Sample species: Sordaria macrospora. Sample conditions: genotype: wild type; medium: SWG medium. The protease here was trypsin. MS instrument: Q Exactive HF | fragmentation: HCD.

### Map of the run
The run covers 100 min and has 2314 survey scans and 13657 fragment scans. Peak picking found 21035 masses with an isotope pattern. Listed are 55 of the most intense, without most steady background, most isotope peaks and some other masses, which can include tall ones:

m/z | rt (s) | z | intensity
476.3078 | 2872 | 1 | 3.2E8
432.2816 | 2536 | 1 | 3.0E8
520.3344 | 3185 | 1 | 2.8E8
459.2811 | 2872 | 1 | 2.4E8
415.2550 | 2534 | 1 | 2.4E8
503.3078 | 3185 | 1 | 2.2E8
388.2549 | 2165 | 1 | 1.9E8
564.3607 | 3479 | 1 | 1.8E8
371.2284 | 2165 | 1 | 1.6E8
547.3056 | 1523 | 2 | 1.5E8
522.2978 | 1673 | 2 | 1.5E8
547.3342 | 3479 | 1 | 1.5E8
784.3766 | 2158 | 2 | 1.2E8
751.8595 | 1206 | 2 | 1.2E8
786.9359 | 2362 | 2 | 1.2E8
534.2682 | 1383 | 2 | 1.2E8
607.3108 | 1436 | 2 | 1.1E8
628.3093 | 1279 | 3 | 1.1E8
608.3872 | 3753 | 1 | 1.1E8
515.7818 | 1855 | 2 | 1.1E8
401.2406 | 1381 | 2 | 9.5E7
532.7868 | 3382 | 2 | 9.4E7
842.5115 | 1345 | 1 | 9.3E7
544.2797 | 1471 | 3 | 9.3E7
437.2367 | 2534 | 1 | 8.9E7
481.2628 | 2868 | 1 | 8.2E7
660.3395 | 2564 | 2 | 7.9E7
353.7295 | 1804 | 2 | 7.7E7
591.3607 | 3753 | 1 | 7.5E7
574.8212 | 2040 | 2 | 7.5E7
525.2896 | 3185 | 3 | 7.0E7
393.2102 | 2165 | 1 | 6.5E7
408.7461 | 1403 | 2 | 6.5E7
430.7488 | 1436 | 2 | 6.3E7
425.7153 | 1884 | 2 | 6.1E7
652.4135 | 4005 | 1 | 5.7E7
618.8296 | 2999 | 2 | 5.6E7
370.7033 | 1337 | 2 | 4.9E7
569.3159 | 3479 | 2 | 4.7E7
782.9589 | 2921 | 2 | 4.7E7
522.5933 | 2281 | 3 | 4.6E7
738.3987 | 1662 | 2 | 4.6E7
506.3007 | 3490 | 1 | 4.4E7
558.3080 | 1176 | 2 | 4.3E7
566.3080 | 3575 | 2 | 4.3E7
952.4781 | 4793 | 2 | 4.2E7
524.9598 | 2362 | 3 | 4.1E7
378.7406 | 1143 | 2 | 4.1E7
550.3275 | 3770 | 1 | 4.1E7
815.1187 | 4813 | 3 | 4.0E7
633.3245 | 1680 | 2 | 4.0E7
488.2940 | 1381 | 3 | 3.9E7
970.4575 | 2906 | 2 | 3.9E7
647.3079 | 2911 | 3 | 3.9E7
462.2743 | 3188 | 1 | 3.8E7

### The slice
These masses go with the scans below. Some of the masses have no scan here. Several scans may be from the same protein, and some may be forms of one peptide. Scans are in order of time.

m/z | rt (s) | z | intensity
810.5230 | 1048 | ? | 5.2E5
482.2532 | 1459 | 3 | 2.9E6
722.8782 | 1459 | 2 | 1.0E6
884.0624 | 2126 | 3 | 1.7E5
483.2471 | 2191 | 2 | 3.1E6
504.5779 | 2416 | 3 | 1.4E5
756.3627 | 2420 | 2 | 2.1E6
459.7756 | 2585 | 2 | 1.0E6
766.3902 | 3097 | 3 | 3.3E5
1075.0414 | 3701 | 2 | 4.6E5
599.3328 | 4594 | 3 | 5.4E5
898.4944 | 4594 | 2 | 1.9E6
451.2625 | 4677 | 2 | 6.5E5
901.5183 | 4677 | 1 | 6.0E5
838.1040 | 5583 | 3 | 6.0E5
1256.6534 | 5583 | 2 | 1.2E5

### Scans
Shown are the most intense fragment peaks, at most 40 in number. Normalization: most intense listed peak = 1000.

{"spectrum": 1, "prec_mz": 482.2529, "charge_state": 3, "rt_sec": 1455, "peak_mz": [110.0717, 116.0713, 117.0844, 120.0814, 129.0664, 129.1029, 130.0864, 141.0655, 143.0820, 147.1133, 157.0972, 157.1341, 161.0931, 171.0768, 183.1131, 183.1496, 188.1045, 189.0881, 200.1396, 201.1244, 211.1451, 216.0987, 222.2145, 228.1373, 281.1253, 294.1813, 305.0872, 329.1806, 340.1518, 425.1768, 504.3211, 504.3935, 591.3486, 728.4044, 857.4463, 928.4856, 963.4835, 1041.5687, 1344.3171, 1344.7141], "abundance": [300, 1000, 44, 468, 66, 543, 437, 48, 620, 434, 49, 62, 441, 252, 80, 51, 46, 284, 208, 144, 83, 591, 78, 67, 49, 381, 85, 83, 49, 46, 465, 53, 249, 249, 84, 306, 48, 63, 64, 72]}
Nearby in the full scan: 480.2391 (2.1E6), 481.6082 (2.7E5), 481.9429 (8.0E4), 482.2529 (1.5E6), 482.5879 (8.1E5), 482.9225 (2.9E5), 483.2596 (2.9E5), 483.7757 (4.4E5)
Interpreted peaks:
imm H 110.0717
imm F 120.0814
y1-H2O 129.1029
y1-NH3 130.0864
y1 147.1133
a2 161.0931
b2-H2O 171.0768
int PL-CO 183.1496
int TN-CO 188.1045
b2 189.0881
int PL 211.1451
int TN 216.0987
y2 294.1813
int TNI 329.1806
int AEHS 425.1768
y4 504.3211
y5 591.3486
y6 728.4044
y7 857.4463
y8 928.4856
y9 1041.5687
Call: STTNIAEHSPLFK [99%]
Protein: glucokinase (SMACR_01265, A0A8S8ZXR2)

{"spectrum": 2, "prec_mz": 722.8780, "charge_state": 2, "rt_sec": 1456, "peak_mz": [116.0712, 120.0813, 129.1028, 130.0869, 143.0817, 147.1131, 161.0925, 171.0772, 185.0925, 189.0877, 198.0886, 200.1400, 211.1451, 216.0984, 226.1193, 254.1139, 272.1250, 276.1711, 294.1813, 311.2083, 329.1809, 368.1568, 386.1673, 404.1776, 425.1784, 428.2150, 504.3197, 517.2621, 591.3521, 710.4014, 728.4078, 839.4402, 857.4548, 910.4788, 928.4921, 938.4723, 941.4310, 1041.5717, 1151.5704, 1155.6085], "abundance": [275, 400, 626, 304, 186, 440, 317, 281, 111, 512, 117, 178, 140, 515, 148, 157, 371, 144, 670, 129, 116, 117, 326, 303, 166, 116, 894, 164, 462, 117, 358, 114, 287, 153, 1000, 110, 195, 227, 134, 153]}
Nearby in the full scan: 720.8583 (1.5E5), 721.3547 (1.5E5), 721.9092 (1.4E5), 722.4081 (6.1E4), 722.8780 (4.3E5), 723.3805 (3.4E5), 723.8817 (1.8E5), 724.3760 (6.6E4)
Same neutral mass as scan 1, in a different charge state and at about the same time. Recurring here: scan 1's y1, y2, y4, y5, y6, y7, y8 and y9.
Interpreted peaks:
imm F 120.0813
y1-H2O 129.1028
y1-NH3 130.0869
y1 147.1131
a2 161.0925
b2-H2O 171.0772
int SP 185.0925
b2 189.0877
int TN-H2O 198.0886
int PL 211.1451
int TN 216.0984
b3-H2O 272.1250
y2-H2O 276.1711
y2 294.1813
int TNI 329.1809
b4-H2O 386.1673
b4 404.1776
int AEHS 425.1784
int NIAE 428.2150
y4 504.3197
b5 517.2621
y5 591.3521
y6-H2O 710.4014
y6 728.4078
y7-H2O 839.4402
y7 857.4548
y8-H2O 910.4788
y8 928.4921
b9 941.4310
y9 1041.5717
b11 1151.5704
y10 1155.6085
Call: STTNIAEHSPLFK [99%]
Protein: glucokinase (SMACR_01265, A0A8S8ZXR2)

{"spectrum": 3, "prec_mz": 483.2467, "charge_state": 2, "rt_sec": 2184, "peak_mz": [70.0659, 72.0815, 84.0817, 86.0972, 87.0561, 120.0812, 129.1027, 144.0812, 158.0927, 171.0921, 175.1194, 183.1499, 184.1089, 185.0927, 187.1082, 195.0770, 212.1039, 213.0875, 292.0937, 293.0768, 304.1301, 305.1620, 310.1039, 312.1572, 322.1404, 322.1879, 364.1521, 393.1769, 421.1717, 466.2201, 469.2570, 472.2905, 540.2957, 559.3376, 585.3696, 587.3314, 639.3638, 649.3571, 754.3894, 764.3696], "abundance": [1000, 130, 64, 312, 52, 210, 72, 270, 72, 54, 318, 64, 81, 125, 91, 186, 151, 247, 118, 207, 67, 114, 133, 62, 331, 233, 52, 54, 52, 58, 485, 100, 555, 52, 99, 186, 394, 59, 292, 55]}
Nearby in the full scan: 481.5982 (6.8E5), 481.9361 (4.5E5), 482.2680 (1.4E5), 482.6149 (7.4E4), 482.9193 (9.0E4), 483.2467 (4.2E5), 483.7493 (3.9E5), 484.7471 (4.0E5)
Interpreted peaks:
imm P 70.0659
imm V 72.0815
a1 87.0561
imm F 120.0812
y1-NH3 158.0927
y1 175.1194
a2 184.1089
int PD-CO 185.0927
b2-NH3 195.0770
b2 212.1039
int PD 213.0875
y2-NH3 305.1620
b3-NH3 310.1039
int PDV 312.1572
y2 322.1879
y3 469.2570
y4 540.2957
y5 639.3638
y6 754.3894
Call: NPDVAFFR [99%]
Protein: glucokinase (SMACR_01265, A0A8S8ZXR2)

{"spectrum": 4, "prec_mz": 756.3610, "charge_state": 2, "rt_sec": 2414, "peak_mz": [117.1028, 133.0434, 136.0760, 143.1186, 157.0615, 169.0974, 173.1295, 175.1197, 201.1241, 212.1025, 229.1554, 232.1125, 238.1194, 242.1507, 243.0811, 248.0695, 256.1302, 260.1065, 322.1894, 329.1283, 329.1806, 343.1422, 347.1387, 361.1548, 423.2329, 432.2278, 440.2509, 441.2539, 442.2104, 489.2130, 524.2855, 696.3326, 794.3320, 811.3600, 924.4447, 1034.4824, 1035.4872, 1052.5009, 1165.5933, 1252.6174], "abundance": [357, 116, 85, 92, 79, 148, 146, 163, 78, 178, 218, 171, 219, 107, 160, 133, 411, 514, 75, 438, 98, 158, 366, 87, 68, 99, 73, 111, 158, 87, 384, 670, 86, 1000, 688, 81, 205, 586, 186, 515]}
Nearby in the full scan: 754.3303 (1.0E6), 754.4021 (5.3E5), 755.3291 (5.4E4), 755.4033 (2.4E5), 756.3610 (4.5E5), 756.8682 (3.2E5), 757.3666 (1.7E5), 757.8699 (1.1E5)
Interpreted peaks:
imm C(cam) 133.0434
int SI-CO 173.1295
y1 175.1197
int SI 201.1241
a2 232.1125
int IQ 242.1507
int C[Carbamidomethyl]S 248.0695
b2 260.1065
y2 322.1894
b3-H2O 329.1283
int SIQ 329.1806
int C[Carbamidomethyl]SI-H2O 343.1422
b3 347.1387
int C[Carbamidomethyl]SI 361.1548
y3 423.2329
b4-H2O 442.2104
int C[Carbamidomethyl]SIQ 489.2130
y4 524.2855
y6 696.3326
y7-NH3 794.3320
y7 811.3600
y8 924.4447
y9-H2O 1034.4824
y9-NH3 1035.4872
y9 1052.5009
y10 1165.5933
y11 1252.6174
Call: VC[Carbamidomethyl]SIQLN[Deamidated]GDTTFR [99%]
Protein: glucokinase (SMACR_01265, A0A8S8ZXR2)

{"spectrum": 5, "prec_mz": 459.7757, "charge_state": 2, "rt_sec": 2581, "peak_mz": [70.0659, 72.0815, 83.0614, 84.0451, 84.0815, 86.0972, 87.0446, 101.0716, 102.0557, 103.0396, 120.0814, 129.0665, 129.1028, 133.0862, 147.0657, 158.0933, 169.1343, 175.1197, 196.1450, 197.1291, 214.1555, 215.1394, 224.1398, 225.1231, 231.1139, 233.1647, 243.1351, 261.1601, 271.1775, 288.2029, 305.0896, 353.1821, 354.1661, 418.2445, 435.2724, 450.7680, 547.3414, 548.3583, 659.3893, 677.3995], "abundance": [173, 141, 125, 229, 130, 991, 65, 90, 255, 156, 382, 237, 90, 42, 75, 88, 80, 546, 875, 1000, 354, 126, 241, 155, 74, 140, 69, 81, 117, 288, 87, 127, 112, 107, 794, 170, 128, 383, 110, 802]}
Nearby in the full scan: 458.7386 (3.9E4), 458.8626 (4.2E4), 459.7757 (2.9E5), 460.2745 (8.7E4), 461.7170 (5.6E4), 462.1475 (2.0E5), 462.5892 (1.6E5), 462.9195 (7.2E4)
Interpreted peaks:
imm E-H2O 84.0451
imm L/I 86.0972
a1 101.0716
imm E 102.0557
imm F 120.0814
y1-NH3 158.0933
y1 175.1197
a2 214.1555
int IE-CO 215.1394
b2-H2O 224.1398
b2-NH3 225.1231
int IF-CO 233.1647
int IE 243.1351
int IF 261.1601
y2-NH3 271.1775
y2 288.2029
b3-H2O 353.1821
b3-NH3 354.1661
y3-NH3 418.2445
y3 435.2724
precursor-H2O++ 450.7680
y4 548.3583
y5-H2O 659.3893
y5 677.3995
Call: QIEIFLR [99%]
Protein: glucokinase (SMACR_01265, A0A8S8ZXR2)

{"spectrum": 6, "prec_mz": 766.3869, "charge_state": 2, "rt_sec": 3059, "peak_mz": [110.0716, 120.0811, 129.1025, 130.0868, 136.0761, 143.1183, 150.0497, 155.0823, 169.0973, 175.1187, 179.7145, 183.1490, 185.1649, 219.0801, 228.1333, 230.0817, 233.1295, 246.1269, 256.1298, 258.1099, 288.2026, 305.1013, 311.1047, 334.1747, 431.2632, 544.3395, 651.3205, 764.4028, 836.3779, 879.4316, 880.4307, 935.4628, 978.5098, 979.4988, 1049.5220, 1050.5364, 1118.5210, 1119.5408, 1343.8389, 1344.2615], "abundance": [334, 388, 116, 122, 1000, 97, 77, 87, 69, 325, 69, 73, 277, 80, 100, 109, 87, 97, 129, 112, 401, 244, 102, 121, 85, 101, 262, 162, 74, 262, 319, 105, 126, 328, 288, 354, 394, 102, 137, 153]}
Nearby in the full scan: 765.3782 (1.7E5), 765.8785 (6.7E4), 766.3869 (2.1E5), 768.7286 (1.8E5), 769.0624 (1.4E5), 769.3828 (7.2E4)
Interpreted peaks:
imm F 120.0811
imm Y 136.0761
a2 143.1183
y1 175.1187
int LGG 228.1333
b3 334.1747
b6 651.3205
y7 764.4028
b8 879.4316
b8 iso1 880.4307
y9 978.5098
y10 1049.5220
Call: GLYM[Oxidation]AVDLGGTNFR selected as M+2 [99%]
Protein: glucokinase (SMACR_01265, A0A8S8ZXR2)

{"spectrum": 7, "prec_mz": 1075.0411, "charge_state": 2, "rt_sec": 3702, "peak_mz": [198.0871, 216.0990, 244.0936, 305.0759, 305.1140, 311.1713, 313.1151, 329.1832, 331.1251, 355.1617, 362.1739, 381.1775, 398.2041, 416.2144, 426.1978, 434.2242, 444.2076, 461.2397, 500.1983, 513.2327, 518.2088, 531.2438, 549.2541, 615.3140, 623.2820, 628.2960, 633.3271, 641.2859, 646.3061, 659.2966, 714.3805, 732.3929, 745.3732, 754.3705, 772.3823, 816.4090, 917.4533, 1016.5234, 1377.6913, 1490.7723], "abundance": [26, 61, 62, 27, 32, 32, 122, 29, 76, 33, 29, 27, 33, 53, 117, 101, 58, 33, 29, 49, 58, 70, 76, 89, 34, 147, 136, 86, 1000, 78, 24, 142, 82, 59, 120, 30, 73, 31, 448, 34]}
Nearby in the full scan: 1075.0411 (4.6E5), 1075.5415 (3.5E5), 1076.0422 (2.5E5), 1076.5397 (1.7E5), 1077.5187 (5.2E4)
Interpreted peaks:
a3 216.0990
b3 244.0936
int LSQ-H2O 311.1713
b4-H2O 313.1151
int LSQ 329.1832
b4 331.1251
int PTY 362.1739
y4-H2O 416.2144
b5-H2O 426.1978
y4 434.2242
b5 444.2076
int PTYV 461.2397
int PN[Deamidated]GTE 500.1983
b6-H2O 513.2327
b6 531.2438
y5 549.2541
y6-H2O 628.2960
int PTYVTA 633.3271
b7-H2O 641.2859
y6 646.3061
b7 659.2966
y7 745.3732
b8-H2O 754.3705
b8 772.3823
y8 816.4090
y9 917.4533
y10 1016.5234
y13 1377.6913
y14 1490.7723
Call: DGASLSQIPTYVTAVPN[Deamidated]GTEK [99%]
Protein: glucokinase (SMACR_01265, A0A8S8ZXR2)

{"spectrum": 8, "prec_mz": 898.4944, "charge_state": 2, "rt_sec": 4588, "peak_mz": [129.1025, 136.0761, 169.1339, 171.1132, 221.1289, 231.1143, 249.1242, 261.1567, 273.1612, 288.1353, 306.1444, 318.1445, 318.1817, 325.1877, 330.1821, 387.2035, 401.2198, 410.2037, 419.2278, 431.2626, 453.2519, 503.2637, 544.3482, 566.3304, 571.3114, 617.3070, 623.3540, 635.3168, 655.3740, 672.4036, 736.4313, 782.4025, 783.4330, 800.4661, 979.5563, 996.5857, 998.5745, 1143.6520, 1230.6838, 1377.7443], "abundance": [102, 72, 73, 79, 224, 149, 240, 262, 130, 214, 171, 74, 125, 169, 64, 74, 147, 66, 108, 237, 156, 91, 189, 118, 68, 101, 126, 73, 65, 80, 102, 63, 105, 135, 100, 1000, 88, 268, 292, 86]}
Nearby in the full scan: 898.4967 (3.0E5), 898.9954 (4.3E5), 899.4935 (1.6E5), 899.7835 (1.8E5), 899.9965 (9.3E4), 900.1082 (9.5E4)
Interpreted peaks:
y1-H2O 129.1025
b2 171.1132
int FT-CO 221.1289
int FT-H2O 231.1143
int FT 249.1242
y2 261.1567
int GFT-H2O 288.1353
int GFT 306.1444
b3 318.1817
int PVQ 325.1877
b4-H2O 401.2198
b4 419.2278
y4 431.2626
y5 544.3482
int PVQQL 566.3304
int PVQQLG 623.3540
b6-H2O 635.3168
y6-NH3 655.3740
y6 672.4036
y7-NH3 783.4330
y7 800.4661
y9-NH3 979.5563
y9 996.5857
y10 1143.6520
y11 1230.6838
y12 1377.7443
Call: LGFTFSFPVQQLGINK [99%]
Protein: glucokinase (SMACR_01265, A0A8S8ZXR2)

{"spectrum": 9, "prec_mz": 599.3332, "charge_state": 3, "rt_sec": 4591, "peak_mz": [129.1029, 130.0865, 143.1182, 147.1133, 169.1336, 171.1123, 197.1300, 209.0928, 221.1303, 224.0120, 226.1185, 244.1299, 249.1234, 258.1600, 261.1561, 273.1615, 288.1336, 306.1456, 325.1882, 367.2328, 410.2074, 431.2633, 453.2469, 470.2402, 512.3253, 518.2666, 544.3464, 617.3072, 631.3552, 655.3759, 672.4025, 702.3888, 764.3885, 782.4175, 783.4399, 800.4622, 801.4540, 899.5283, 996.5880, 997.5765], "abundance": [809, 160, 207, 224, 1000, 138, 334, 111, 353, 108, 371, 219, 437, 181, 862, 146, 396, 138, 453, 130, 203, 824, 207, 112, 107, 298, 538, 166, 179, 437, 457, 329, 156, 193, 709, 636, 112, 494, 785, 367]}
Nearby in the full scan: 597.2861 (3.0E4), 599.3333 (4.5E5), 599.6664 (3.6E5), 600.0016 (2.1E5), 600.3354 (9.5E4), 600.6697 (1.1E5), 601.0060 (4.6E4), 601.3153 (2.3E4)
The same neutral mass as scan 8, at another charge and at about the same time. The peaks in common include scan 8's b2, y2, y4, y5, y6, y7 and y9.
Interpreted peaks:
y1-H2O 129.1029
y1-NH3 130.0865
a2 143.1182
y1 147.1133
int PV-CO 169.1336
b2 171.1123
int PV 197.1300
int FT-CO 221.1303
y2-NH3 244.1299
int FT 249.1234
y2 261.1561
int GFT-H2O 288.1336
int GFT 306.1456
int PVQ 325.1882
y4 431.2633
int PVQQ 453.2469
y5 544.3464
y6-NH3 655.3759
y6 672.4025
y7-NH3 783.4399
y7 800.4622
y8 899.5283
y9 996.5880
Call: LGFTFSFPVQQLGINK [99%]
Protein: glucokinase (SMACR_01265, A0A8S8ZXR2)

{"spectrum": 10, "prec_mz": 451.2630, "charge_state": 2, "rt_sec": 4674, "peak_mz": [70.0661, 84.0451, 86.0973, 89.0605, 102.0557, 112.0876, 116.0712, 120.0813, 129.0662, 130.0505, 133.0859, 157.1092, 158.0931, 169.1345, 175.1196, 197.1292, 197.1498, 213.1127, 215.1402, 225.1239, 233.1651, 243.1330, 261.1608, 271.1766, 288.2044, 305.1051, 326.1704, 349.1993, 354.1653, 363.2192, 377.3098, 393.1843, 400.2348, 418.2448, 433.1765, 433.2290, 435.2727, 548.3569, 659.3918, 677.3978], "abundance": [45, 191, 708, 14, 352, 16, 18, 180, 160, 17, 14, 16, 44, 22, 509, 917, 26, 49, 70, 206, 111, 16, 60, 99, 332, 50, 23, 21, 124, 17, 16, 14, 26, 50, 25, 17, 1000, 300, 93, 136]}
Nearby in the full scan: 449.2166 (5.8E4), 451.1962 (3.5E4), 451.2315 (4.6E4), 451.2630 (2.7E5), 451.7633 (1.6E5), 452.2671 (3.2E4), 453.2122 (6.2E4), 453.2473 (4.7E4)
Compared with scan 5, the neutral mass is about 17.03 Da lighter. Shared peaks include that scan's y1, y2, y3, y4 and y5.
Interpreted peaks:
a1 84.0451
imm L/I 86.0973
imm E 102.0557
imm R-NH3 112.0876
imm F 120.0813
y1-H2O 157.1092
y1-NH3 158.0931
y1 175.1196
a2 197.1292
int IE-CO 215.1402
b2 225.1239
int IF-CO 233.1651
int IE 243.1330
int IF 261.1608
y2-NH3 271.1766
y2 288.2044
a3 326.1704
b3 354.1653
y3-NH3 418.2448
y3 435.2727
y4 548.3569
y5-H2O 659.3918
y5 677.3978
Call: [Gln->pyro-Glu]-QIEIFLR [99%]
Protein: glucokinase (SMACR_01265, A0A8S8ZXR2)

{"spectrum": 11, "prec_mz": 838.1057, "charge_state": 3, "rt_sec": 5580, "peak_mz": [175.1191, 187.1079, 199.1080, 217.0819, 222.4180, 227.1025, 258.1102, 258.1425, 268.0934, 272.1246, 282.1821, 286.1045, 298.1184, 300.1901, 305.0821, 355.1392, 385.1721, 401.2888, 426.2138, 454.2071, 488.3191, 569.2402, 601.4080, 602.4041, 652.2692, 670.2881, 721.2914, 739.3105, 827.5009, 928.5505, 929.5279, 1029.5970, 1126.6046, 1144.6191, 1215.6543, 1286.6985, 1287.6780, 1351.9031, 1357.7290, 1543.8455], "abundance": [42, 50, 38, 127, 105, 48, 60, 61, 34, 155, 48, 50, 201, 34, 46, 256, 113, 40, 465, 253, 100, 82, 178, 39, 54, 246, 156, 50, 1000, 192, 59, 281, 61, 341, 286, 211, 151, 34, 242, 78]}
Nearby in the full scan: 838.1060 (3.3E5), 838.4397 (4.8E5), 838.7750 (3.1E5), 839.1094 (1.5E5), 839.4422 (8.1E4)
Interpreted peaks:
y1 175.1191
int SV 187.1079
int TP 199.1080
int DT 217.0819
int PE 227.1025
int AAD 258.1102
int GVD 272.1246
int SVL-H2O 282.1821
b2 298.1184
int SVL 300.1901
b3 355.1392
y3 401.2888
a4 426.2138
b4 454.2071
y4 488.3191
b5 569.2402
y5 601.4080
b6-H2O 652.2692
b6 670.2881
b7-H2O 739.3105
y7 827.5009
y8 928.5505
y9 1029.5970
y10-H2O 1126.6046
y10 1144.6191
y11 1215.6543
y12 1286.6985
y13 1357.7290
y15 1543.8455
Call: [Gln->pyro-Glu]-QWGVDTSVLSVAAADTTPELSILR [99%]
Protein: glucokinase (SMACR_01265, A0A8S8ZXR2)

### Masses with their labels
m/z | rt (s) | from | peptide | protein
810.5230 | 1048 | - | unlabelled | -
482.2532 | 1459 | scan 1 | STTNIAEHSPLFK | glucokinase (A0A8S8ZXR2)
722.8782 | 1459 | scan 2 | STTNIAEHSPLFK | glucokinase (A0A8S8ZXR2)
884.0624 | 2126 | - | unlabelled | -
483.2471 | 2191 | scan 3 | NPDVAFFR | glucokinase (A0A8S8ZXR2)
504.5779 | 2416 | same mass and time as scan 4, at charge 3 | VC[Carbamidomethyl]SIQLN[Deamidated]GDTTFR | glucokinase (A0A8S8ZXR2)
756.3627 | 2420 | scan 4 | VC[Carbamidomethyl]SIQLN[Deamidated]GDTTFR | glucokinase (A0A8S8ZXR2)
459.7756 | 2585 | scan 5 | QIEIFLR | glucokinase (A0A8S8ZXR2)
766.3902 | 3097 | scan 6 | GLYM[Oxidation]AVDLGGTNFR selected as M+2 | glucokinase (A0A8S8ZXR2)
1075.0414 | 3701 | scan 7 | DGASLSQIPTYVTAVPN[Deamidated]GTEK | glucokinase (A0A8S8ZXR2)
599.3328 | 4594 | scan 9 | LGFTFSFPVQQLGINK | glucokinase (A0A8S8ZXR2)
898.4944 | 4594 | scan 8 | LGFTFSFPVQQLGINK | glucokinase (A0A8S8ZXR2)
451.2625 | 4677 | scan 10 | [Gln->pyro-Glu]-QIEIFLR | glucokinase (A0A8S8ZXR2)
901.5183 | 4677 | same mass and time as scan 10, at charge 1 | [Gln->pyro-Glu]-QIEIFLR | glucokinase (A0A8S8ZXR2)
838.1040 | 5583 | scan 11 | [Gln->pyro-Glu]-QWGVDTSVLSVAAADTTPELSILR | glucokinase (A0A8S8ZXR2)
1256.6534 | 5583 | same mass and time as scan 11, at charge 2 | [Gln->pyro-Glu]-QWGVDTSVLSVAAADTTPELSILR | glucokinase (A0A8S8ZXR2)

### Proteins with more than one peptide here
- Scans 1, 2, 3, 4, 5, 6, 7, 8, 9, 10 and 11: 8 peptides of glucokinase (SMACR_01265, A0A8S8ZXR2). These scans cover residues 240-287, 315-321, 352-367, 524-531 and 542-578 of its 735 residues.